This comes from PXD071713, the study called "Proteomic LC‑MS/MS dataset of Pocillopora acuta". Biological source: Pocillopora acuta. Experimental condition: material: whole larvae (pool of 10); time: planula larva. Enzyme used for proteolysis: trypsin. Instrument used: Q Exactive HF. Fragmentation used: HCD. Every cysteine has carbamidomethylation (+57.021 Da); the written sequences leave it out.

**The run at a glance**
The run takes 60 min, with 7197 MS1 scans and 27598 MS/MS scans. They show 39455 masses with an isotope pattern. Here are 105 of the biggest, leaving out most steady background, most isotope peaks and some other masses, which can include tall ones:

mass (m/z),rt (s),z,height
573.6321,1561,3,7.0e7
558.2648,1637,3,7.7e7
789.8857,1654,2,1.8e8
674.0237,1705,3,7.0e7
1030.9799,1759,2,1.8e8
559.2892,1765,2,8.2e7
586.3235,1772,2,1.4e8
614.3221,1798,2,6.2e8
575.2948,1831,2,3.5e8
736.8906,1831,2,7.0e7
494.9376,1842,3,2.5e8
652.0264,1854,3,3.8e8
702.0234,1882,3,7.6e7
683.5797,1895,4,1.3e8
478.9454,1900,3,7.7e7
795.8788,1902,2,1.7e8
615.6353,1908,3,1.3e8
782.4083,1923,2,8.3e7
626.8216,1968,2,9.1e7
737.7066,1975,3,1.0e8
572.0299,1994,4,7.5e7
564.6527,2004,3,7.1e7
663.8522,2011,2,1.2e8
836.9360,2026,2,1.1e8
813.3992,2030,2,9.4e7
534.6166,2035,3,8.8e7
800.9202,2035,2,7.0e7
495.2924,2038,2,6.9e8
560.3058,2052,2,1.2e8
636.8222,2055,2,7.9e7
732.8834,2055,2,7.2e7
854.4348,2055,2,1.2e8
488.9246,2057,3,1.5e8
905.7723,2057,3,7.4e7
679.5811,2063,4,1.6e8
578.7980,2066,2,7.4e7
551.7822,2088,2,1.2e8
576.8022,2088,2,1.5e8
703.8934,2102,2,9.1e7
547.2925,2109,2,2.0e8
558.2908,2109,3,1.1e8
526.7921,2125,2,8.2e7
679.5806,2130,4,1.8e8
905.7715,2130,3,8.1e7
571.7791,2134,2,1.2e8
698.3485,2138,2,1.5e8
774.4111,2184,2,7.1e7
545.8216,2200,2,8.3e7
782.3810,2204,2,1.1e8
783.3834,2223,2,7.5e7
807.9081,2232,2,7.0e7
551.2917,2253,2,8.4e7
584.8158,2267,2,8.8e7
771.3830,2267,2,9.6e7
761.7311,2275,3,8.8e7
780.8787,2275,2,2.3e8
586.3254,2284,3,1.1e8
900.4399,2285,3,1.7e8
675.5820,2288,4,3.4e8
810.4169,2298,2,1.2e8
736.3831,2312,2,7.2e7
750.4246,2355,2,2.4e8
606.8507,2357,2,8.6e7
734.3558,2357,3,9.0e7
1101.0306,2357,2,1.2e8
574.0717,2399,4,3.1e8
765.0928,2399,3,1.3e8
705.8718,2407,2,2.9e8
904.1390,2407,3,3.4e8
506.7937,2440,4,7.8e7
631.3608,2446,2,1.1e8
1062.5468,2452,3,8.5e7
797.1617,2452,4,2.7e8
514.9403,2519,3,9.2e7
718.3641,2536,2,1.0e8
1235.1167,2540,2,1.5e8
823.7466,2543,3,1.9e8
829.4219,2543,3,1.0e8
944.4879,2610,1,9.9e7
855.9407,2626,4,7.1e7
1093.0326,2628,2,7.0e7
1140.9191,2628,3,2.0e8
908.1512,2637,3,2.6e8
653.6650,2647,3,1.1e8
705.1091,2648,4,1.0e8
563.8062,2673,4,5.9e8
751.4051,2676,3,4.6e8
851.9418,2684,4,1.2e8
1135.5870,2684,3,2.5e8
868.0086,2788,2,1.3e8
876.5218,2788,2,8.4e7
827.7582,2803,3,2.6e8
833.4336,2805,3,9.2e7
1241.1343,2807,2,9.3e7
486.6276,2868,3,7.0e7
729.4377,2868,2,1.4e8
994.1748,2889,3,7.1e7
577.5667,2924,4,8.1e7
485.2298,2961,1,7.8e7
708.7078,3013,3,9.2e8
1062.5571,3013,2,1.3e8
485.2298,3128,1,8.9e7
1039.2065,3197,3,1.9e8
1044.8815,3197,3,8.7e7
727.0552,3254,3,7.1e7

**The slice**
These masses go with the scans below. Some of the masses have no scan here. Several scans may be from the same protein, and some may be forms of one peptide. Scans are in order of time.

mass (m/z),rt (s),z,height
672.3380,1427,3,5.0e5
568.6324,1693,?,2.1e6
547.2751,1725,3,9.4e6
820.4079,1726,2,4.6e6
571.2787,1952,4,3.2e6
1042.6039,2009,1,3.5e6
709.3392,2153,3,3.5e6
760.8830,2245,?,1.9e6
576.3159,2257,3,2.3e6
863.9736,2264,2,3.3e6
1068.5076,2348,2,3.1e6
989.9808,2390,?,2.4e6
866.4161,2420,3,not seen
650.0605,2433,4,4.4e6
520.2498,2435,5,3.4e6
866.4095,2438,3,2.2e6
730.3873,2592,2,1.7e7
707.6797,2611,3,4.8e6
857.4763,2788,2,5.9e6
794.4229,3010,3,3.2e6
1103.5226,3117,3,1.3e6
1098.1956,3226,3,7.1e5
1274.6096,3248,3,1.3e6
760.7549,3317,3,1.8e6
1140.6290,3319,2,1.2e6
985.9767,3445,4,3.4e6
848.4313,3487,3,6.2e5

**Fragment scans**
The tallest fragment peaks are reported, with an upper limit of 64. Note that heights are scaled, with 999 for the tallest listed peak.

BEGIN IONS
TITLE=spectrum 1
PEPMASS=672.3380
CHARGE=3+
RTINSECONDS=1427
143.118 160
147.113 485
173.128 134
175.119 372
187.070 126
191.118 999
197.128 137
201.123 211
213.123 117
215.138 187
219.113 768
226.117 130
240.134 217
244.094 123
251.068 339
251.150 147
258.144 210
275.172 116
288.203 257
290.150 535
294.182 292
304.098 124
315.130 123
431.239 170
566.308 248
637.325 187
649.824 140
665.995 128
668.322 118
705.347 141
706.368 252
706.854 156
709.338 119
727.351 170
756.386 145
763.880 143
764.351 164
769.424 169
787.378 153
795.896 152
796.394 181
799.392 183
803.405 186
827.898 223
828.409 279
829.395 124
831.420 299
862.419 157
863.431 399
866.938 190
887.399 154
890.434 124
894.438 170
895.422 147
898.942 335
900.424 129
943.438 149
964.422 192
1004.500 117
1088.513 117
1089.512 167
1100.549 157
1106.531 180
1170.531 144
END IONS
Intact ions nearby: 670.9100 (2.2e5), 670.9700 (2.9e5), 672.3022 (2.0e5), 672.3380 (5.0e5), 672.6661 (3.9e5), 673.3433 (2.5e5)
Matched peaks:
| m/z | ion |
|---|---|
| 147.113 | y1 +K |
| 275.172 | y2 +Q |
| 1170.531 | y9 |
| 649.824 | y10++ +K |
| 706.368 | y11++ +I |
| 763.880 | y12++ +D |
| 799.392 | y13++ +A |
| 827.898 | y14++ +G |
| 863.431 | y15++ +A |
| 898.942 | y16++ +A |
| 219.113 | b2 +AF |
| 290.150 | b3 +A |
| 258.144 | y2-NH3 |
| 890.434 | y16-NH3++ |
| 828.409 | b9-NH3 |
| 862.419 | b16-NH3++ |
| 191.118 | a2 |
| 187.070 | internal AD |
| 197.128 | internal LT-H2O |
| 215.138 | internal LT |
| 244.094 | internal GAD |
| 315.130 | internal AGAD |
Sequence: AFAAGADIKEM(+15.99)QNLTYQK
ID confidence: high, 99%
Protein: enoyl-CoA hydratase (PMEA_00026268, A0AAU9VYX3, Pocillopora meandrina)

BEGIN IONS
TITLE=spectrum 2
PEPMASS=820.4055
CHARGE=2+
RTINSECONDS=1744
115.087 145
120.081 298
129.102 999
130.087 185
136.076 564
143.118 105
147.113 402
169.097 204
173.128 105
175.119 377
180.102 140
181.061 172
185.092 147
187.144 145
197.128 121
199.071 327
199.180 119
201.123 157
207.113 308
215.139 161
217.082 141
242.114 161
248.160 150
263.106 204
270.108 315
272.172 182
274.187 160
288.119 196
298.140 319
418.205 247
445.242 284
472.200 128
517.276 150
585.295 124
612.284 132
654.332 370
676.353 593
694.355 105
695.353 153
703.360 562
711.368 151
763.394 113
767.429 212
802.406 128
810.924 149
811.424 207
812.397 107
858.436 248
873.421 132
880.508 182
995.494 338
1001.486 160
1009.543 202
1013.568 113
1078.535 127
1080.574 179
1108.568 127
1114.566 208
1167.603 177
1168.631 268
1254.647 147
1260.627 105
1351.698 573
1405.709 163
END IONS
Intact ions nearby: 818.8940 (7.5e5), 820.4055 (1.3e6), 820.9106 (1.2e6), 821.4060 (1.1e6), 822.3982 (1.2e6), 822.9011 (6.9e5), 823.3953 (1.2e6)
Matched peaks:
| m/z | ion |
|---|---|
| 147.113 | y1 +K |
| 248.160 | y2 +T |
| 711.368 | y6 |
| 858.436 | y7 +F |
| 995.494 | y8 +H |
| 1108.568 | y9 +I |
| 1405.709 | y12 +PAE |
| 703.360 | y12++ |
| 129.102 | y1-H2O |
| 130.087 | y1-NH3 |
| 694.355 | y12-H2O++ |
| 207.113 | a2 |
| 298.140 | internal PAE |
| 695.353 | internal PAEIHF |
| 120.081 | imm(F) |
| 136.076 | imm(Y) |
Sequence: AYPAEIHFVSYNTK
ID confidence: high, 99%
Protein: Carbonic anhydrase (pdam_00008914, A0A3M6TJK9, Pocillopora damicornis)

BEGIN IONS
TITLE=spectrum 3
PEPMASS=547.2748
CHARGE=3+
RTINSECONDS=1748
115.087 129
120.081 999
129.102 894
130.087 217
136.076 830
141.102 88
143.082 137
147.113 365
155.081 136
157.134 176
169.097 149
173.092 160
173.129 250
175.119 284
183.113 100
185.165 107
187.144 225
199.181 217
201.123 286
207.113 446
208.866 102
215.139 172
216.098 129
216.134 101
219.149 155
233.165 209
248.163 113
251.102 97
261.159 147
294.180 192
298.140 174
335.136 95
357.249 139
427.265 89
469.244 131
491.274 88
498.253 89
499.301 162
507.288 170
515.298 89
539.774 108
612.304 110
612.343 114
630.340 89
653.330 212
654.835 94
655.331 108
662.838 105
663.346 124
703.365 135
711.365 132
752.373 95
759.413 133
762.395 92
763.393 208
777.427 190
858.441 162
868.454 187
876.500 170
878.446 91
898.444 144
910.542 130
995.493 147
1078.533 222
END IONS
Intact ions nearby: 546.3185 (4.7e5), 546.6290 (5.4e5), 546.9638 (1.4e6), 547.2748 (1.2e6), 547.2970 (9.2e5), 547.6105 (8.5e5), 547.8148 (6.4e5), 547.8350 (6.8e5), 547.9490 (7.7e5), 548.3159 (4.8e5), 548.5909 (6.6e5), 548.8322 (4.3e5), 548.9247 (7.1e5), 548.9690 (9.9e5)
Same neutral mass as scan 2, at another charge and at about the same time. Shared peaks include that scan's y1, y2, y6, y7, y8 and y12++.
Matched peaks:
| m/z | ion |
|---|---|
| 147.113 | y1 +K |
| 248.163 | y2 +T |
| 612.304 | y5 +SYN |
| 711.365 | y6 +V |
| 858.441 | y7 +F |
| 995.493 | y8 +H |
| 498.253 | y8++ |
| 654.835 | y11++ +AEI |
| 703.365 | y12++ +P |
| 469.244 | y12+++ |
| 129.102 | y1-H2O |
| 130.087 | y1-NH3 |
| 173.092 | y3-NH3++ |
| 298.140 | y5-NH3++ |
| 207.113 | a2 |
| 120.081 | imm(F) |
| 136.076 | imm(Y) |
| 655.331 | y11++ 13C |
Sequence: AYPAEIHFVSYNTK
ID confidence: high, 99%
Protein: Carbonic anhydrase (pdam_00008914, A0A3M6TJK9, Pocillopora damicornis)

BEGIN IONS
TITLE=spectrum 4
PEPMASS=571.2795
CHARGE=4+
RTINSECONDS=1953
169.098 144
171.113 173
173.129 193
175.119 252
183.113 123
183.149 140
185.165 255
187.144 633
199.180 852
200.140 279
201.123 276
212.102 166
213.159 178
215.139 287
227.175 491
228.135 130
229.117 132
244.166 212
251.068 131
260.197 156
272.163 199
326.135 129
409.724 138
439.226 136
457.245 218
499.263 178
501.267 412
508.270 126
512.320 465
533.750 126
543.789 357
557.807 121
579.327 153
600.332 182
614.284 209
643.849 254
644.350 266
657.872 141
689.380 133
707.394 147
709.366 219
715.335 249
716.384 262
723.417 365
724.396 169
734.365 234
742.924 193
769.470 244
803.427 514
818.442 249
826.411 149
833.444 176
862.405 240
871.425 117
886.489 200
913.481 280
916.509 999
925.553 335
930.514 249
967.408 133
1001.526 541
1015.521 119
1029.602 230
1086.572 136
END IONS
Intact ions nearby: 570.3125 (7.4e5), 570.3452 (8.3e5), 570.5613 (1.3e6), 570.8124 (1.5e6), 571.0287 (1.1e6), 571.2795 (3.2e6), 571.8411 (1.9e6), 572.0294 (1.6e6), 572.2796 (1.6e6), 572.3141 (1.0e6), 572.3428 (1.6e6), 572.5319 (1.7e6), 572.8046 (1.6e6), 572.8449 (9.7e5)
Matched peaks:
| m/z | ion |
|---|---|
| 175.119 | y1 +R |
| 579.327 | y4 +FEK |
| 716.384 | y5 +H |
| 886.489 | y7 +GL |
| 508.270 | y8++ +E |
| 1086.572 | y9 +A |
| 543.789 | y9++ |
| 600.332 | y10++ +L |
| 643.849 | y11++ +S |
| 709.366 | y12++ +M |
| 499.263 | y8-H2O++ |
| 272.163 | a3 |
| 644.350 | y11++ 13C |
Sequence: EAVNTGYEMSLAEGLHFEKR isolated at M+1
ID confidence: fairly high, 90%
Protein: enoyl-CoA hydratase (PMEA_00026268, A0AAU9VYX3, Pocillopora meandrina)

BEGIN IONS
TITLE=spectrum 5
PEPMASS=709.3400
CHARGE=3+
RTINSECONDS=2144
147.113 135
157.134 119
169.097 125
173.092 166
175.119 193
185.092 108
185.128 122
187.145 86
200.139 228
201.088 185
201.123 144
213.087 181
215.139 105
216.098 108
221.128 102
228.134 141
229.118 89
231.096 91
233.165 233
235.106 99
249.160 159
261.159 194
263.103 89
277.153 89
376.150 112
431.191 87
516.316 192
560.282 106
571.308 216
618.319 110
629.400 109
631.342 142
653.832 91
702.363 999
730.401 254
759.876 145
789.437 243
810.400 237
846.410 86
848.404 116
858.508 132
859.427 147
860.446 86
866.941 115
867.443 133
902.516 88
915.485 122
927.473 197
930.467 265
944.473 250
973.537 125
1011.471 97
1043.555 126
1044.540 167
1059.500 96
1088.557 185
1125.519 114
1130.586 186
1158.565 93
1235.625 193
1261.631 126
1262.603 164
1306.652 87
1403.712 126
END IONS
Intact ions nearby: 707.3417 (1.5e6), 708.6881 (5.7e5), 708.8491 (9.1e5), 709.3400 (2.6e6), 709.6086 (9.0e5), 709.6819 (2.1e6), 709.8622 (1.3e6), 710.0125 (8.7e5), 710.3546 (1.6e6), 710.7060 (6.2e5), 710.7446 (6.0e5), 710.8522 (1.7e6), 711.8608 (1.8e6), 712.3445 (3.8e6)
Matched peaks:
| m/z | ion |
|---|---|
| 147.113 | y1 +K |
| 560.282 | y4 +HFE |
| 730.401 | y6 +GL |
| 859.427 | y7 +E |
| 930.467 | y8 +A |
| 1043.555 | y9 +L |
| 1130.586 | y10 +S |
| 1261.631 | y11 +M |
| 201.088 | b2 +EA |
| 173.092 | a2 |
Sequence: EAVNTGYEMSLAEGLHFEK isolated at M+1
ID confidence: fairly high, 95%
Protein: enoyl-CoA hydratase (PMEA_00026268, A0AAU9VYX3, Pocillopora meandrina)

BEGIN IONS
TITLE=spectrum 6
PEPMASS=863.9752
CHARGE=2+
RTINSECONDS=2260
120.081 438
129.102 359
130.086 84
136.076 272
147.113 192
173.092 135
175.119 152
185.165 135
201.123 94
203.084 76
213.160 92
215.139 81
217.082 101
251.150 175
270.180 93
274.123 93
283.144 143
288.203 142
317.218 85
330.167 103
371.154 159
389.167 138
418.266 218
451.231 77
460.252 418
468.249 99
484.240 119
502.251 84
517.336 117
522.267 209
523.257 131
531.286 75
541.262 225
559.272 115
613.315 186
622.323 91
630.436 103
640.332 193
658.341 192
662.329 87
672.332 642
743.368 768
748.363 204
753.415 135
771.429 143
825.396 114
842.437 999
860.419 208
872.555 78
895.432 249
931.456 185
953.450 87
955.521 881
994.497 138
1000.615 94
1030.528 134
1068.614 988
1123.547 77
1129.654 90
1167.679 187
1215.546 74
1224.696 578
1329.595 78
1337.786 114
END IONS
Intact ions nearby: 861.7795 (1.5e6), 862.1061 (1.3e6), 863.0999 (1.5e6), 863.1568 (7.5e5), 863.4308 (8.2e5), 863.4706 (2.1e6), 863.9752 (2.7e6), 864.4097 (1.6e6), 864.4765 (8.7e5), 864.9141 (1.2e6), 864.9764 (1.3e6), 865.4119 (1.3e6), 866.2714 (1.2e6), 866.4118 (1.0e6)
Matched peaks:
| m/z | ion |
|---|---|
| 175.119 | y1 +R |
| 460.252 | y4 +TSP |
| 672.332 | y6 +PD |
| 743.368 | y7 +A |
| 842.437 | y8 +V |
| 955.521 | y9 +I |
| 1068.614 | y10 +L |
| 1167.679 | y11 +V |
| 1224.696 | y12 +G |
| 1337.786 | y13 +L |
| 173.092 | b2 +TA |
| 389.167 | b4 +SE |
| 502.251 | b5 +L |
| 559.272 | b6 +G |
| 658.341 | b7 +V |
| 771.429 | b8 +L |
| 371.154 | b4-H2O |
| 484.240 | b5-H2O |
| 541.262 | b6-H2O |
| 640.332 | b7-H2O |
| 753.415 | b8-H2O |
| 185.165 | internal VL-CO |
| 213.160 | internal VL |
| 217.082 | internal SE |
| 270.180 | internal LGV |
| 330.167 | internal SEL |
Sequence: TASELGVLIVAPDTSPR isolated at M+1
ID confidence: high, 99%
Protein: S-formylglutathione hydrolase (pdam_00006312, A0A3M6UT97, Pocillopora damicornis)

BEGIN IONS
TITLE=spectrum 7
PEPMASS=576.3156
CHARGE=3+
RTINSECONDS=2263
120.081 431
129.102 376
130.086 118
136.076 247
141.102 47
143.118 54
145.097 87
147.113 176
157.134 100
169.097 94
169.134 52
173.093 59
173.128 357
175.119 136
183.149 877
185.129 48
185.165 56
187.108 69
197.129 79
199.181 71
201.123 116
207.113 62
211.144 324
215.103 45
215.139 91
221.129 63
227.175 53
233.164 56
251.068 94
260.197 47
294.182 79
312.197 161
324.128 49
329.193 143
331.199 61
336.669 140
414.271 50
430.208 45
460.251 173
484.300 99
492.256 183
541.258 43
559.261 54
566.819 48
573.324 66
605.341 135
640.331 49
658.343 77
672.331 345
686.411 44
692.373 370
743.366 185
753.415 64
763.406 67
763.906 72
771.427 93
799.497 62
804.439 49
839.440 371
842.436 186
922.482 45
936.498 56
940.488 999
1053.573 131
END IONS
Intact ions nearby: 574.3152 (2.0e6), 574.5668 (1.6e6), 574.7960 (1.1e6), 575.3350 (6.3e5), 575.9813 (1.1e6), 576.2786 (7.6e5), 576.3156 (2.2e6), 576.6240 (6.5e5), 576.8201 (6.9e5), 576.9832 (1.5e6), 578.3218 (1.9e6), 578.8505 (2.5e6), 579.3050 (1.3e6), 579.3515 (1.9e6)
Matched peaks:
| m/z | ion |
|---|---|
| 175.119 | y1 +R |
| 460.251 | y4 +TSP |
| 672.331 | y6 +PD |
| 336.669 | y6++ |
| 743.366 | y7 +A |
| 842.436 | y8 +V |
| 173.093 | b2 +TA |
| 658.343 | b7 |
| 771.427 | b8 +L |
| 804.439 | y16-NH3++ |
| 541.258 | b6-H2O |
| 640.331 | b7-H2O |
| 753.415 | b8-H2O |
| 145.097 | a2 |
Sequence: TASELGVLIVAPDTSPR isolated at M+1
ID confidence: high, 99%
Protein: S-formylglutathione hydrolase (pdam_00006312, A0A3M6UT97, Pocillopora damicornis)

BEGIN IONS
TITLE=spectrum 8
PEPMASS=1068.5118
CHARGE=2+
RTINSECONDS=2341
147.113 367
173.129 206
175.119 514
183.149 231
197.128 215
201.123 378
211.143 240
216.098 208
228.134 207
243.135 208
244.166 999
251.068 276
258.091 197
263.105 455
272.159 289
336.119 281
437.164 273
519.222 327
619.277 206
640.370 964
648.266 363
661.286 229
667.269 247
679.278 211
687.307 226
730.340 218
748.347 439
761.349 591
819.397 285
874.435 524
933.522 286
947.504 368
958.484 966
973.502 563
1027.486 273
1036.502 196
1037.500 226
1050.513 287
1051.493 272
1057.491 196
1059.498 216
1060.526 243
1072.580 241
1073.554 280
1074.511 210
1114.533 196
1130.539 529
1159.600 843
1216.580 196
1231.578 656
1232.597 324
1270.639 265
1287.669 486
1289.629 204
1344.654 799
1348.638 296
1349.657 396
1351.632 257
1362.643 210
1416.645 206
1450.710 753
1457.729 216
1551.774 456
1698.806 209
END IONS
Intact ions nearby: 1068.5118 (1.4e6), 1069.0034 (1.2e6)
Matched peaks:
| m/z | ion |
|---|---|
| 147.113 | y1 +K |
| 748.347 | y7 |
| 958.484 | y9 +PI |
| 1130.539 | y11 +GD |
| 1231.578 | y12 +T |
| 1344.654 | y13 +L |
| 201.123 | b2 +SL |
| 272.159 | b3 +A |
| 679.278 | b6 +MEM(+15.99) |
| 730.340 | y7-H2O |
| 173.129 | a2 |
| 244.166 | a3 |
| 1059.498 | precursor-H2O++ |
Sequence: SLAMEM(+15.99)ILTGDPISAEDAQK
ID confidence: medium, 70%
Other candidates: SLAM(+15.99)EMILTGDPISAEDAQK, very low, 20%
The fragments leave the site open.
Protein: enoyl-CoA hydratase (PMEA_00026268, A0AAU9VYX3, Pocillopora meandrina)
Apparently also in the isolation window: YGDTFTYQSVVILECDPK, charge 2, m/z 1068.00; its peaks: b3 336.119, b4 437.164, y4 519.222, y5 648.266, y6 761.349, y7 874.435, y8 973.502, y10 1159.600, y11 1287.669, y13 1551.774

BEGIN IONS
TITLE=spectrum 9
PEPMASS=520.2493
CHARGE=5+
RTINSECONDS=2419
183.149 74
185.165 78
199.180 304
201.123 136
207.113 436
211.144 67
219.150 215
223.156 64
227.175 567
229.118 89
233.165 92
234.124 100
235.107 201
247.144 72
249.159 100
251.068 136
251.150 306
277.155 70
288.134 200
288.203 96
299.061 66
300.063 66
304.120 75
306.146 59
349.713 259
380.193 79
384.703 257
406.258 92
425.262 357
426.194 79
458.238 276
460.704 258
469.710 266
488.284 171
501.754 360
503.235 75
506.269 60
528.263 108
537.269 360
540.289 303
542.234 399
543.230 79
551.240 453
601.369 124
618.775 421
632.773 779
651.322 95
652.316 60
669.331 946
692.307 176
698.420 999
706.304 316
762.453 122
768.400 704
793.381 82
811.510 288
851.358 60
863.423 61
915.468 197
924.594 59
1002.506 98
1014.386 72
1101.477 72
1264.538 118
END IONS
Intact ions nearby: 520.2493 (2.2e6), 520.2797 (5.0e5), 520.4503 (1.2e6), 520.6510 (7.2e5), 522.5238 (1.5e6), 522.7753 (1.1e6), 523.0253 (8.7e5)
Matched peaks:
| m/z | ion |
|---|---|
| 288.203 | y2 +IR |
| 425.262 | y3 +H |
| 540.289 | y4 +D |
| 669.331 | y5 +E |
| 768.400 | y6 +V |
| 384.703 | y6++ |
| 915.468 | y7 +F |
| 458.238 | y7++ |
| 1002.506 | y8 +S |
| 501.754 | y8++ |
| 537.269 | y9++ +A |
| 251.150 | b2 +LH |
| 380.193 | b3 +E |
| 426.194 | b7++ |
| 469.710 | b8++ +S |
| 1101.477 | b9 +Y |
| 551.240 | b9++ |
| 1264.538 | b10 +Y |
| 632.773 | b10++ |
| 706.304 | b11++ +F |
| 651.322 | y5-H2O |
| 528.263 | y9-H2O++ |
| 460.704 | b8-H2O++ |
| 542.234 | b9-H2O++ |
| 223.156 | a2 |
| 201.123 | internal VE-CO |
| 207.113 | internal SF-CO |
| 219.150 | internal FV-CO |
| 229.118 | internal VE |
| 235.107 | internal SF |
| 247.144 | internal FV |
| 288.134 | internal ASF-H2O |
| 306.146 | internal ASF |
Sequence: LHEGYNHSYYFIASFVEDHIR
ID confidence: high, 99%
Protein: S-formylglutathione hydrolase (pdam_00006312, A0A3M6UT97, Pocillopora damicornis)

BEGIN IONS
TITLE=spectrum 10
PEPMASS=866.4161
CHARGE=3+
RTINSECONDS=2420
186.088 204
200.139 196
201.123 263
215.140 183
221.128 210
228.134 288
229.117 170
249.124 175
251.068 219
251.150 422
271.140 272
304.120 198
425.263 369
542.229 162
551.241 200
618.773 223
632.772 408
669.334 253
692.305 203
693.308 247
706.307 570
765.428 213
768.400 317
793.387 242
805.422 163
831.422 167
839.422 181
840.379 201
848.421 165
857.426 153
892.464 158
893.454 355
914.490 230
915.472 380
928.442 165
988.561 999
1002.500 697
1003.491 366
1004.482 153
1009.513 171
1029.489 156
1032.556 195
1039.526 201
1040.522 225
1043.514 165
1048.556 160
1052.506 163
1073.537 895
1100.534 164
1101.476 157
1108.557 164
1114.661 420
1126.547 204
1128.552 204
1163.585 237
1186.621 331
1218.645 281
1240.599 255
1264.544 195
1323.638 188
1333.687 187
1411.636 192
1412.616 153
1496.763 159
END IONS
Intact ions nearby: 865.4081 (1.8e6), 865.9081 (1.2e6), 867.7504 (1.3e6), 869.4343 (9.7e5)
The same neutral mass as scan 9, in a different charge state and at about the same time. The peaks in common include scan 9's b10, b10++, b11++, y3, y5, y6, y7 and y8.
Matched peaks:
| m/z | ion |
|---|---|
| 425.263 | y3 +HIR |
| 669.334 | y5 +ED |
| 768.400 | y6 +V |
| 915.472 | y7 +F |
| 1002.500 | y8 +S |
| 1073.537 | y9 +A |
| 1186.621 | y10 +I |
| 1333.687 | y11 +F |
| 1496.763 | y12 +Y |
| 251.150 | b2 +LH |
| 1101.476 | b9 |
| 551.241 | b9++ |
| 1264.544 | b10 +Y |
| 632.772 | b10++ |
| 706.307 | b11++ +F |
Sequence: LHEGYNHSYYFIASFVEDHIR
ID confidence: high, 99%
Protein: S-formylglutathione hydrolase (pdam_00006312, A0A3M6UT97, Pocillopora damicornis)

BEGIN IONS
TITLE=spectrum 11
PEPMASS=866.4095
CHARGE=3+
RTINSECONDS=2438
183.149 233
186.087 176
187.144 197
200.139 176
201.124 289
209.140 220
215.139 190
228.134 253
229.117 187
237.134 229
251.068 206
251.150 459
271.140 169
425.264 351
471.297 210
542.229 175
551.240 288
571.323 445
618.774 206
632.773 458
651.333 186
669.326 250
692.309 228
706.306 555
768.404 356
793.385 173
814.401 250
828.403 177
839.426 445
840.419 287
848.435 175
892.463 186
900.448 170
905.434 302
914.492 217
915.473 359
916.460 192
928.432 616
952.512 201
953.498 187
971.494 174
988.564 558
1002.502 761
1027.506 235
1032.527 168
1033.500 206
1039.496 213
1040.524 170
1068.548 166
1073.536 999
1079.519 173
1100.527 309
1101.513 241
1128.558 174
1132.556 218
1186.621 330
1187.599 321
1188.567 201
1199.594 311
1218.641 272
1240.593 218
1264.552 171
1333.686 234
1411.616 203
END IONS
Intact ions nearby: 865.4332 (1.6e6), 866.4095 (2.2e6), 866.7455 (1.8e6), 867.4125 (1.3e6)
The same neutral mass as scan 9, at another charge and at about the same time. Recurring here: that scan's b10, b10++, b11++, y3, y5, y6, y7 and y8.
Matched peaks:
| m/z | ion |
|---|---|
| 425.264 | y3 +HIR |
| 669.326 | y5 +ED |
| 768.404 | y6 +V |
| 915.473 | y7 +F |
| 1002.502 | y8 +S |
| 1073.536 | y9 +A |
| 1186.621 | y10 +I |
| 1333.686 | y11 +F |
| 251.150 | b2 +LH |
| 551.240 | b9++ |
| 1264.552 | b10 +Y |
| 632.773 | b10++ |
| 1411.616 | b11 +F |
| 706.306 | b11++ |
| 1100.527 | y18-H2O++ |
| 542.229 | b9-H2O++ |
Sequence: LHEGYNHSYYFIASFVEDHIR
ID confidence: high, 99%
Protein: S-formylglutathione hydrolase (pdam_00006312, A0A3M6UT97, Pocillopora damicornis)

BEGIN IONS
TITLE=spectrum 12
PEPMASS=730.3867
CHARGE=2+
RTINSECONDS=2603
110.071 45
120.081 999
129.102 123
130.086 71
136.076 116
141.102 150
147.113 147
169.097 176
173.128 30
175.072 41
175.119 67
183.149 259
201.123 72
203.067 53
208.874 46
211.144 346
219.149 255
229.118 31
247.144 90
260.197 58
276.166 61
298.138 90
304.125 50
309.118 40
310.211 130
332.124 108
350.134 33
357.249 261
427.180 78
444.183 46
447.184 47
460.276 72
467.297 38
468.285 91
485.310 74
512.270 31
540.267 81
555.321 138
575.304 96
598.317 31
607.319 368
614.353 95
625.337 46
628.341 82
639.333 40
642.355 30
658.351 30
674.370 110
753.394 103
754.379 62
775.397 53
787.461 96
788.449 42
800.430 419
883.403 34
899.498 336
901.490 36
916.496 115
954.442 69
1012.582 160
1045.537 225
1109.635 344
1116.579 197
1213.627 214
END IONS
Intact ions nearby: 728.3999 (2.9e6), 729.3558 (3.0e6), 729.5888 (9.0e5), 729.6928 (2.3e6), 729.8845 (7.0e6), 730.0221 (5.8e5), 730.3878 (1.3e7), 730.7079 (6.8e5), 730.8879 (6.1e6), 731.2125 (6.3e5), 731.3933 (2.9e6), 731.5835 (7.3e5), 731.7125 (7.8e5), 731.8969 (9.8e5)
Matched peaks:
| m/z | ion |
|---|---|
| 147.113 | y1 +K |
| 260.197 | y2 +I |
| 460.276 | y4 +EA |
| 575.304 | y5 +D |
| 674.370 | y6 +V |
| 787.461 | y7 +L |
| 916.496 | y8 +E |
| 1045.537 | y9 +E |
| 1116.579 | y10 +A |
| 1213.627 | y11 +P |
| 607.319 | y11++ |
| 247.144 | b2 +VF |
| 129.102 | y1-H2O |
| 130.086 | y1-NH3 |
| 598.317 | y11-H2O++ |
| 219.149 | a2 |
| 298.138 | internal PAE |
| 427.180 | internal PAEE |
| 540.267 | internal PAEEL |
| 639.333 | internal PAEELV |
| 120.081 | imm(F) |
Sequence: VFPAEELVDEAIK
ID confidence: high, 99%
Protein: enoyl-CoA hydratase (PMEA_00026268, A0AAU9VYX3, Pocillopora meandrina)
Apparently also in the isolation window: DSFPLVWEQPLK, charge 2, m/z 729.88; its peaks: b2 203.067, b3 350.134, y3 357.249, b4 447.184, y4 485.310, y5 614.353, y6 800.430, y7 899.498, y8 1012.582, y9 1109.635

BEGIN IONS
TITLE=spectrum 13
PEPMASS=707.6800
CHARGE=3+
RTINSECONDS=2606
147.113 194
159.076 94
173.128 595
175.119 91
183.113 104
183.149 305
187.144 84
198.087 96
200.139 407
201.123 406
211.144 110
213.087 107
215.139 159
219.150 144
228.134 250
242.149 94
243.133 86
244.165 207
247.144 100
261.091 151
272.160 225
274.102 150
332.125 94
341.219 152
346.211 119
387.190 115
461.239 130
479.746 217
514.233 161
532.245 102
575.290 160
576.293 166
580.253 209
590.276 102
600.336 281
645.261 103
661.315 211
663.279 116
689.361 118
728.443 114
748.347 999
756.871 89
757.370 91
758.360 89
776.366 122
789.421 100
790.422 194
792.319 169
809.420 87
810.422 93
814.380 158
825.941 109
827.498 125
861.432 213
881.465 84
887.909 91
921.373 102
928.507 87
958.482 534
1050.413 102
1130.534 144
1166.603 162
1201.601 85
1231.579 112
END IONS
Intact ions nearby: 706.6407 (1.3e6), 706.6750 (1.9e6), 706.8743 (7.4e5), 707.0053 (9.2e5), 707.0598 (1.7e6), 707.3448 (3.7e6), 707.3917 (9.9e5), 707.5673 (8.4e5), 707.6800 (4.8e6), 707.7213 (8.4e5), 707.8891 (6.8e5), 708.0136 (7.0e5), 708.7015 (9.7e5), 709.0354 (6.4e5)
Matched peaks:
| m/z | ion |
|---|---|
| 147.113 | y1 +K |
| 346.211 | y3 +AQ |
| 461.239 | y4 +D |
| 590.276 | y5 +E |
| 661.315 | y6 +A |
| 748.347 | y7 +S |
| 861.432 | y8 +I |
| 958.482 | y9 +P |
| 479.746 | y9++ |
| 1130.534 | y11 +GD |
| 1231.579 | y12 +T |
| 201.123 | b2 +SL |
| 272.160 | b3 +A |
| 532.245 | b5 +ME |
| 663.279 | b6 +M |
| 776.366 | b7 +I |
| 183.113 | b2-H2O |
| 514.233 | b5-H2O |
| 758.360 | b7-H2O |
| 173.128 | a2 |
| 244.165 | a3 |
| 159.076 | internal TG |
| 183.149 | internal PI-CO |
| 187.144 | internal LT-CO |
| 211.144 | internal PI |
| 213.087 | internal DP |
| 215.139 | internal LT |
| 261.091 | internal ME |
| 274.102 | internal TGD |
| 332.125 | internal AME |
| 387.190 | internal LTGD |
Sequence: SLAMEMILTGDPISAEDAQK isolated at M+1
ID confidence: high, 99%
Protein: enoyl-CoA hydratase (PMEA_00026268, A0AAU9VYX3, Pocillopora meandrina)

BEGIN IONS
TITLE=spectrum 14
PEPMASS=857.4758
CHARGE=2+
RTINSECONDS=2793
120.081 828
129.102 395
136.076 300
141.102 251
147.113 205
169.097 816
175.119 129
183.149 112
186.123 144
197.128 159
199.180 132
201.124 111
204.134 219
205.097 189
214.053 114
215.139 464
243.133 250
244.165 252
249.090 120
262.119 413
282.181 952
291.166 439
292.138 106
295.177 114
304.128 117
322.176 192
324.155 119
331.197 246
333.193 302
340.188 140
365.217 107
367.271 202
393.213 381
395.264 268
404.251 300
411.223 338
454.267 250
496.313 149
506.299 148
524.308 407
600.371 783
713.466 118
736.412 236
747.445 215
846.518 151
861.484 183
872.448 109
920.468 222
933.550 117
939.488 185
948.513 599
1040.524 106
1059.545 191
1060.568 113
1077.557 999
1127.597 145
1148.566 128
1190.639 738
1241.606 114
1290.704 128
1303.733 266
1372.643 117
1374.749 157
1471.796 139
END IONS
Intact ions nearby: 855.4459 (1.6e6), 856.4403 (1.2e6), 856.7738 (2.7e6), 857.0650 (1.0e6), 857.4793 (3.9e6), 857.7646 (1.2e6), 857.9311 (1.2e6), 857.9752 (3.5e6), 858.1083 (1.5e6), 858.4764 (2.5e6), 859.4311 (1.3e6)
Matched peaks:
| m/z | ion |
|---|---|
| 147.113 | y1 +K |
| 204.134 | y2 +G |
| 291.166 | y3 +S |
| 404.251 | y4 +L |
| 600.371 | y6 +PV |
| 747.445 | y7 +F |
| 861.484 | y8 +N |
| 948.513 | y9 +S |
| 1077.557 | y10 +E |
| 1190.639 | y11 +I |
| 1303.733 | y12 +L |
| 736.412 | y14++ +PA |
| 243.133 | b2 +EL |
| 340.188 | b3 +P |
| 411.223 | b4 +A |
| 524.308 | b5 +L |
| 129.102 | y1-H2O |
| 186.123 | y2-H2O |
| 1059.545 | y10-H2O |
| 322.176 | b3-H2O |
| 393.213 | b4-H2O |
| 506.299 | b5-H2O |
| 215.139 | a2 |
| 496.313 | a5 |
| 141.102 | internal PA-CO |
| 169.097 | internal PA |
| 197.128 | internal PV |
| 201.124 | internal LS |
| 262.119 | internal NF |
| 282.181 | internal LPA |
| 395.264 | internal LPAL |
| 454.267 | internal PVLSG |
| 120.081 | imm(F) |
Sequence: ELPALIESNFPVLSGK
ID confidence: high, 99%
Protein: S-formylglutathione hydrolase (pdam_00006312, A0A3M6UT97, Pocillopora damicornis)

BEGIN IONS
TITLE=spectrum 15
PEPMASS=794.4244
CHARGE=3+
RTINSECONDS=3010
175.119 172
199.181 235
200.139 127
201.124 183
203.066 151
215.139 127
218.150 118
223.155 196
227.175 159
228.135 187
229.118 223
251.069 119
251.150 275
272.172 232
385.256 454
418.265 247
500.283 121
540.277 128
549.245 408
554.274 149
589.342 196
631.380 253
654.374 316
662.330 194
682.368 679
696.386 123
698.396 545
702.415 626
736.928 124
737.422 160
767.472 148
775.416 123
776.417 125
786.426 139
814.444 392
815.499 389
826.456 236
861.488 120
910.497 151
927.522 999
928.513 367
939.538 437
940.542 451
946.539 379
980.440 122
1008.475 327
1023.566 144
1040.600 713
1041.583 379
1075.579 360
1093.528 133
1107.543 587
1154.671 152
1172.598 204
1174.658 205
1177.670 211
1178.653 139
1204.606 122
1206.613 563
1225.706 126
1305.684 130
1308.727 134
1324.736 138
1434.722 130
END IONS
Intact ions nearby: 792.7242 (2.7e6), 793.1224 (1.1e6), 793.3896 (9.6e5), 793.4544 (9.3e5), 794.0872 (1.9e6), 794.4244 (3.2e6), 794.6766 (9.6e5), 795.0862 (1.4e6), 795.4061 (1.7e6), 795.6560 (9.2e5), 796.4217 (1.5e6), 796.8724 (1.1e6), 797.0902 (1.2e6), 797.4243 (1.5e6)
Matched peaks:
| m/z | ion |
|---|---|
| 1174.658 | y10 |
| 1434.722 | y12 +EM |
| 201.124 | b2 +VT |
| 946.539 | b8 |
| 1075.579 | b9 +E |
| 1206.613 | b10 +M |
| 1305.684 | b11 +V |
| 928.513 | b8-H2O |
Sequence: VTFEELVKEMVQEDIALMKK isolated at M+1
ID confidence: very low, 30%
Protein: GDP-mannose 4,6 dehydratase (pdam_00004669, A0A3M6UCZ1, Pocillopora damicornis), if the peptide is right

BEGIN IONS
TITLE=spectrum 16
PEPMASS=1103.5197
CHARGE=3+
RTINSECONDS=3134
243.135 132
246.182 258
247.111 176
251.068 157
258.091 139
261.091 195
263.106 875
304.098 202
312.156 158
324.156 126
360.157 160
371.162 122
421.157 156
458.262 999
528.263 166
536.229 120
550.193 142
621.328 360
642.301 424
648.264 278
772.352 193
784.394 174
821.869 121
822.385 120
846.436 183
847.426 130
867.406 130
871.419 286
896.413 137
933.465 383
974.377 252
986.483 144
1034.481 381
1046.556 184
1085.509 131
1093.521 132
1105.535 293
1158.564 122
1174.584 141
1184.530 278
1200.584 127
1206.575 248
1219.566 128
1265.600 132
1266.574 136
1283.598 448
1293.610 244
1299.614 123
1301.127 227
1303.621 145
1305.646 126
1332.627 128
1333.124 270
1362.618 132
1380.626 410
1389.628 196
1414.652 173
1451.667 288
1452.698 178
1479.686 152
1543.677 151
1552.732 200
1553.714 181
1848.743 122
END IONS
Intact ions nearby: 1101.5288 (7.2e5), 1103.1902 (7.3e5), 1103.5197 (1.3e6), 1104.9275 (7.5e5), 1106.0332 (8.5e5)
Matched peaks:
| m/z | ion |
|---|---|
| 246.182 | y2 +VK |
| 458.262 | y4 +PD |
| 621.328 | y5 +Y |
| 784.394 | y6 +Y |
| 871.419 | y7 +S |
| 1034.481 | y8 +Y |
| 1105.535 | y9 +A |
| 1206.575 | y10 +T |
| 1293.610 | y11 +S |
| 1380.626 | y12 +S |
| 1451.667 | y13 +A |
| 1552.732 | y14 +T |
| 648.264 | b7 |
| 974.377 | b10 +PDN |
| 1184.530 | b12 +PL |
| 1283.598 | b13 +V |
| 1414.652 | b14 +M |
| 1543.677 | b15 +E |
| 1362.618 | y12-H2O |
| 1158.564 | y21-H2O++ |
| 1265.600 | b13-H2O |
| 1266.574 | b13-NH3 |
| 1479.686 | b15-CH4SO |
| 261.091 | internal ME |
| 312.156 | internal PDV |
| 360.157 | internal VME |
Sequence: GVGM(+15.99)TADPDNPLVMEVLTASSTAYSYYPDVK isolated at M+1
ID confidence: high, 99%
Protein: Dolichyl-diphosphooligosaccharide--protein glycosyltransferase 48 kDa subunit (pdam_00011888, A0A3M6V0L3, Pocillopora damicornis)

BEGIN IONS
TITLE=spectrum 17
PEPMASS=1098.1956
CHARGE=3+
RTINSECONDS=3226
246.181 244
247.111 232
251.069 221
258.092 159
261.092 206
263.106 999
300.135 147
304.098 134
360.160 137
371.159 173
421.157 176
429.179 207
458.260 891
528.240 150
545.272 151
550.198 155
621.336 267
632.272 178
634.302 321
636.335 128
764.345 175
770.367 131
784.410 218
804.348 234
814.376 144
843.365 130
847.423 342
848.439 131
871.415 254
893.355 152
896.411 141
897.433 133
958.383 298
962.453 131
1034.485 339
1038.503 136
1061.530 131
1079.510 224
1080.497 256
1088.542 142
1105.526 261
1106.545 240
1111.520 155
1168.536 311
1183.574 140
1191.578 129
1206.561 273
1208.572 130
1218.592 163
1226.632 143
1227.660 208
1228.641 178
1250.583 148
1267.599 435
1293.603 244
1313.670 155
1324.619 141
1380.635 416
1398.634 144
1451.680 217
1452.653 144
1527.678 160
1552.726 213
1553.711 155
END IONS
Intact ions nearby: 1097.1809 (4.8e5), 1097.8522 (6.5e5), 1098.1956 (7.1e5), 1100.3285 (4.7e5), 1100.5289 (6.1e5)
Matched peaks:
| m/z | ion |
|---|---|
| 246.181 | y2 +VK |
| 458.260 | y4 +PD |
| 621.336 | y5 +Y |
| 871.415 | y7 +SY |
| 1034.485 | y8 +Y |
| 1105.526 | y9 +A |
| 1206.561 | y10 +T |
| 1293.603 | y11 +S |
| 1380.635 | y12 +S |
| 1451.680 | y13 +A |
| 1552.726 | y14 +T |
| 632.272 | b7 |
| 958.383 | b10 +PDN |
| 1168.536 | b12 +PL |
| 1267.599 | b13 +V |
| 1398.634 | b14 +M |
| 1527.678 | b15 +E |
| 1250.583 | b13-NH3 |
| 360.160 | internal VME |
| 636.335 | internal PDNPLV |
Sequence: GVGMTADPDNPLVMEVLTASSTAYSYYPDVK isolated at M+1
ID confidence: fairly high, 90%
Protein: Dolichyl-diphosphooligosaccharide--protein glycosyltransferase 48 kDa subunit (pdam_00011888, A0A3M6V0L3, Pocillopora damicornis)

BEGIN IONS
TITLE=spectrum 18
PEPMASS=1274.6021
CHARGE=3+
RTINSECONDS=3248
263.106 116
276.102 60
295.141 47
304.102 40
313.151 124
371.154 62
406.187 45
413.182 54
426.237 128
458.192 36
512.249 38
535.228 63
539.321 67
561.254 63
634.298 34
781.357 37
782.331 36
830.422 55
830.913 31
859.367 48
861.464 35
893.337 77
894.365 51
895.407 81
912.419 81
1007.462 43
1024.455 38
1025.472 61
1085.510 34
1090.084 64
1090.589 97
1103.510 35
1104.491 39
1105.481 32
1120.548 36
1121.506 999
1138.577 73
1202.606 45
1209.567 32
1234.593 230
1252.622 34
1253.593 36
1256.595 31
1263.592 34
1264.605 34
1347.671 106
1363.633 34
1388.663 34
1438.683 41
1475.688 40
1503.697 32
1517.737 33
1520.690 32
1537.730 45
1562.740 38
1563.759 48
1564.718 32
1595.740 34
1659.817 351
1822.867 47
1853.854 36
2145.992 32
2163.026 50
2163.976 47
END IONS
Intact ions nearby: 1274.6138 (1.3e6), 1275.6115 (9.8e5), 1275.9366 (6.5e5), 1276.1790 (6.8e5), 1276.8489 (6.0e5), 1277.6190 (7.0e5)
Matched peaks:
| m/z | ion |
|---|---|
| 406.187 | y3 +ACR |
| 535.228 | y4 +E |
| 634.298 | y5 +V |
| 781.357 | y6 +F |
| 895.407 | y7 +N |
| 1024.455 | y8 +E |
| 1121.506 | y9 +P |
| 561.254 | y9++ |
| 1234.593 | y10 +L |
| 1347.671 | y11 +L |
| 1562.740 | y13 +SQ |
| 1659.817 | y14 +P |
| 830.422 | y14++ |
| 1822.867 | y15 +Y |
| 912.419 | b9 |
| 1138.577 | b11 +LI |
| 1253.593 | b12 +D |
| 1438.683 | b14 +QG |
| 1537.730 | b15 +V |
| 2163.026 | b20 |
| 1103.510 | y9-H2O |
| 1104.491 | y9-NH3 |
| 1120.548 | b11-H2O |
| 1363.633 | b13-H2O |
| 2145.992 | b20-NH3 |
| 295.141 | internal PSQ-H2O |
| 313.151 | internal PSQ |
| 426.237 | internal PSQL |
| 539.321 | internal PSQLL |
Sequence: GYDGPPPDILIDQGVADEFYPSQLLPENFVEACR
ID confidence: high, 99%
Protein: S-formylglutathione hydrolase (pdam_00006312, A0A3M6UT97, Pocillopora damicornis)

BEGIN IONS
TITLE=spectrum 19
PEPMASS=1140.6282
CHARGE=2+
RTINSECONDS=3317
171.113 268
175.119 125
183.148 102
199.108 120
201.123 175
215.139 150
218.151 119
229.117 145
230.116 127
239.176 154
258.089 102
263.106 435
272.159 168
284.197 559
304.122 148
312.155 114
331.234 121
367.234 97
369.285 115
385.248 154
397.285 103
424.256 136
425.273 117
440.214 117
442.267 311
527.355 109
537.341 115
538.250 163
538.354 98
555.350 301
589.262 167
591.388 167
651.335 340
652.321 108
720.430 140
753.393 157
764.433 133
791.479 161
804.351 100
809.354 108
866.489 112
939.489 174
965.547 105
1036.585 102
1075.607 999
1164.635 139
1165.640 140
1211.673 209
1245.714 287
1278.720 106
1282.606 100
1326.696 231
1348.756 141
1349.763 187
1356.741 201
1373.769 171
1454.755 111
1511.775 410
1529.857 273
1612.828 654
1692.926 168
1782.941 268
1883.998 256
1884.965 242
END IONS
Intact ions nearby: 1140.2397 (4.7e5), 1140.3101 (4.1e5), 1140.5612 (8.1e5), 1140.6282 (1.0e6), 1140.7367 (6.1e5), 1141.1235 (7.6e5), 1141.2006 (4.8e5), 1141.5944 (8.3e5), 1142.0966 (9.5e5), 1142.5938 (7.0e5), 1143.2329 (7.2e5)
Matched peaks:
| m/z | ion |
|---|---|
| 218.151 | y2 +AK |
| 331.234 | y3 +L |
| 591.388 | y5 +FL |
| 720.430 | y6 +E |
| 791.479 | y7 +A |
| 1211.673 | y11 |
| 1326.696 | y12 +D |
| 1454.755 | y13 +Q |
| 1511.775 | y14 +G |
| 1612.828 | y15 +T |
| 1782.941 | y17 +GI |
| 1883.998 | y18 +T |
| 171.113 | b2 +VA |
| 284.197 | b3 +L |
| 397.285 | b4 +I |
| 555.350 | b6 +TG |
| 201.123 | y2-NH3 |
| 537.341 | b6-H2O |
| 369.285 | a4 |
| 527.355 | a6 |
| 272.159 | internal ITG |
| 385.248 | internal LITG |
Sequence: VALITGITGQDGSYLAEFLLAK
ID confidence: high, 99%
Protein: GDP-mannose 4,6 dehydratase (pdam_00004669, A0A3M6UCZ1, Pocillopora damicornis)

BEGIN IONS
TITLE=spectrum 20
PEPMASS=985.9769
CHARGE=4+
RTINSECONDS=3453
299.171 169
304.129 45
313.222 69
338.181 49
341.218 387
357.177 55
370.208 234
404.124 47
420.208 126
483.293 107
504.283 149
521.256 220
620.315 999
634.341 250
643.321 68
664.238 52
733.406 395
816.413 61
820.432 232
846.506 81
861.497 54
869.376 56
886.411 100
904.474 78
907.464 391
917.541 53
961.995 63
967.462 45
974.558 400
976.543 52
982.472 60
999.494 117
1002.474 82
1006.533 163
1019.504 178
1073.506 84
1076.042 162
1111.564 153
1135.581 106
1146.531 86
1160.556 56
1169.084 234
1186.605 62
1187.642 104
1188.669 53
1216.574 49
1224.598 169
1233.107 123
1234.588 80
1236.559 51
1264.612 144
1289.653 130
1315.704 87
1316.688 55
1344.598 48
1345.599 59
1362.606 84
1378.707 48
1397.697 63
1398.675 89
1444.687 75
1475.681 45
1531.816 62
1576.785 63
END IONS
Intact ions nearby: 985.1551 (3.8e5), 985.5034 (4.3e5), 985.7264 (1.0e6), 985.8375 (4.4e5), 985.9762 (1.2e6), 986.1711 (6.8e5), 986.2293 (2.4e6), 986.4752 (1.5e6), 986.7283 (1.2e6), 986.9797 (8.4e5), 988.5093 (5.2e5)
Matched peaks:
| m/z | ion |
|---|---|
| 420.208 | y4 |
| 521.256 | y5 +T |
| 634.341 | y6 +I |
| 733.406 | y7 +V |
| 846.506 | y8 +I |
| 917.541 | y9 +A |
| 974.558 | y10 +G |
| 1187.642 | y12 +NV |
| 1531.816 | y15 +TDK |
| 904.474 | y17++ +FE |
| 961.995 | y18++ +D |
| 1019.504 | y19++ +D |
| 1076.042 | y20++ +L |
| 1111.564 | y21++ +A |
| 1169.084 | y22++ +D |
| 1233.107 | y23++ +Q |
| 1289.653 | y24++ +L |
| 1397.697 | y26++ +SE |
| 299.171 | b3 +ALN |
| 370.208 | b4 +A |
| 483.293 | b5 +L |
| 643.321 | b6 +C |
| 886.411 | b8 +DQ |
| 999.494 | b9 +L |
| 1146.531 | b10 +M(+15.99) |
| 1362.606 | b12 +SE |
| 1475.681 | b13 +L |
| 1160.556 | y22-NH3++ |
| 1224.598 | y23-NH3++ |
| 869.376 | b8-NH3 |
| 982.472 | b9-NH3 |
| 1344.598 | b12-H2O |
| 1345.599 | b12-NH3 |
| 341.218 | internal VGAI |
| 357.177 | internal DQL |
| 404.124 | internal CDQ |
Sequence: ALNALCDQLM(+15.99)SELQDALDDFETDKNVGAIVITGSEK isolated at M+1
ID confidence: high, 99%
Protein: enoyl-CoA hydratase (PMEA_00026268, A0AAU9VYX3, Pocillopora meandrina)

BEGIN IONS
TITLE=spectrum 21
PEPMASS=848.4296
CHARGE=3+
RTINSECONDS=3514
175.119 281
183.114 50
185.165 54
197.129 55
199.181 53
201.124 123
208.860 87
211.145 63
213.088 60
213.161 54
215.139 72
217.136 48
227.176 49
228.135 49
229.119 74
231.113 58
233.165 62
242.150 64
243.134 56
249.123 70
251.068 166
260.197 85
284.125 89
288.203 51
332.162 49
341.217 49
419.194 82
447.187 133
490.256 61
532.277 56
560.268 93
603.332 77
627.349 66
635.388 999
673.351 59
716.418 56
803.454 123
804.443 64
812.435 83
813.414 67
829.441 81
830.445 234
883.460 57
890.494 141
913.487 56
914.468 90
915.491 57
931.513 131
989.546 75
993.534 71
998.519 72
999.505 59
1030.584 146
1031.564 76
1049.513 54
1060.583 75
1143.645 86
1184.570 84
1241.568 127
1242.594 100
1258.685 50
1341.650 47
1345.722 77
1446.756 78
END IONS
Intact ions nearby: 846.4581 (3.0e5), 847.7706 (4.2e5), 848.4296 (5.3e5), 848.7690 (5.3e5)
Matched peaks:
| m/z | ion |
|---|---|
| 260.197 | y2 +LK |
| 627.349 | y5 +YGF |
| 883.460 | y8 +NAA |
| 1184.570 | y11 +GED |
| 1241.568 | y12 +G |
Sequence: SDGLAVLGVFIEVGGEDNAAYGFLK isolated at M+2
ID confidence: low, 60%
Protein: Carbonic anhydrase (pdam_00008914, A0A3M6TJK9, Pocillopora damicornis), if the peptide is right

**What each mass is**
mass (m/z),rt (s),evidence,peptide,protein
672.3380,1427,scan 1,AFAAGADIKEM(+15.99)QNLTYQK,enoyl-CoA hydratase (A0AAU9VYX3)
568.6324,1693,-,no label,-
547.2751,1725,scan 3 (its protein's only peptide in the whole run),AYPAEIHFVSYNTK,Carbonic anhydrase (A0A3M6TJK9) (rests on one peptide)
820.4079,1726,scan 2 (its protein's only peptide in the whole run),AYPAEIHFVSYNTK,Carbonic anhydrase (A0A3M6TJK9) (rests on one peptide)
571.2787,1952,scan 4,EAVNTGYEMSLAEGLHFEKR isolated at M+1,enoyl-CoA hydratase (A0AAU9VYX3)
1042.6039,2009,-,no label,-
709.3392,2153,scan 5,EAVNTGYEMSLAEGLHFEK isolated at M+1,enoyl-CoA hydratase (A0AAU9VYX3)
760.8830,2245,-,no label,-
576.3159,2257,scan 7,TASELGVLIVAPDTSPR isolated at M+1,S-formylglutathione hydrolase (A0A3M6UT97)
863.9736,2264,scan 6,TASELGVLIVAPDTSPR isolated at M+1,S-formylglutathione hydrolase (A0A3M6UT97)
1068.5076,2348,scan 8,SLAMEM(+15.99)ILTGDPISAEDAQK (site uncertain),enoyl-CoA hydratase (A0AAU9VYX3)
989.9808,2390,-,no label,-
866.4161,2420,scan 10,LHEGYNHSYYFIASFVEDHIR,S-formylglutathione hydrolase (A0A3M6UT97)
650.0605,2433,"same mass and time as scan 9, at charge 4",LHEGYNHSYYFIASFVEDHIR,S-formylglutathione hydrolase (A0A3M6UT97)
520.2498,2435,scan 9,LHEGYNHSYYFIASFVEDHIR,S-formylglutathione hydrolase (A0A3M6UT97)
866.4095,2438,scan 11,LHEGYNHSYYFIASFVEDHIR,S-formylglutathione hydrolase (A0A3M6UT97)
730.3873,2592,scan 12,VFPAEELVDEAIK,enoyl-CoA hydratase (A0AAU9VYX3)
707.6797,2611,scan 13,SLAMEMILTGDPISAEDAQK isolated at M+1,enoyl-CoA hydratase (A0AAU9VYX3)
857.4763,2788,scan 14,ELPALIESNFPVLSGK,S-formylglutathione hydrolase (A0A3M6UT97)
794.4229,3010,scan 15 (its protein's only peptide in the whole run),VTFEELVKEMVQEDIALMKK isolated at M+1 (only a guess),"GDP-mannose 4,6 dehydratase (A0A3M6UCZ1), if the peptide is right (rests on one peptide)"
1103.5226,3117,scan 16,GVGM(+15.99)TADPDNPLVMEVLTASSTAYSYYPDVK isolated at M+1,Dolichyl-diphosphooligosaccharide--protein glycosyltransferase 48 kDa subunit (A0A3M6V0L3)
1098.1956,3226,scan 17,GVGMTADPDNPLVMEVLTASSTAYSYYPDVK isolated at M+1,Dolichyl-diphosphooligosaccharide--protein glycosyltransferase 48 kDa subunit (A0A3M6V0L3)
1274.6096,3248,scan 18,GYDGPPPDILIDQGVADEFYPSQLLPENFVEACR,S-formylglutathione hydrolase (A0A3M6UT97)
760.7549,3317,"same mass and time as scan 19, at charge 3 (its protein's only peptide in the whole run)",VALITGITGQDGSYLAEFLLAK,"GDP-mannose 4,6 dehydratase (A0A3M6UCZ1) (rests on one peptide)"
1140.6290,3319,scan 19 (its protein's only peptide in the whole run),VALITGITGQDGSYLAEFLLAK,"GDP-mannose 4,6 dehydratase (A0A3M6UCZ1) (rests on one peptide)"
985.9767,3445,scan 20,ALNALCDQLM(+15.99)SELQDALDDFETDKNVGAIVITGSEK isolated at M+1,enoyl-CoA hydratase (A0AAU9VYX3)
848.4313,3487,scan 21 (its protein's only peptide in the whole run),SDGLAVLGVFIEVGGEDNAAYGFLK isolated at M+2 (uncertain),"Carbonic anhydrase (A0A3M6TJK9), if the peptide is right (rests on one peptide)"

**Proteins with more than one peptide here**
- Scans 1, 4, 5, 8, 12, 13 and 20: 6 peptides of enoyl-CoA hydratase (PMEA_00026268, A0AAU9VYX3, Pocillopora meandrina). These scans cover residues 62-115, 227-246, 253-265 and 283-302 of its 331 residues.
- Scans 6, 7, 9, 10, 11, 14 and 18: 4 peptides of S-formylglutathione hydrolase (pdam_00006312, A0A3M6UT97, Pocillopora damicornis). These scans cover residues 70-86, 127-142, 210-243 and 253-273 of its 281 residues.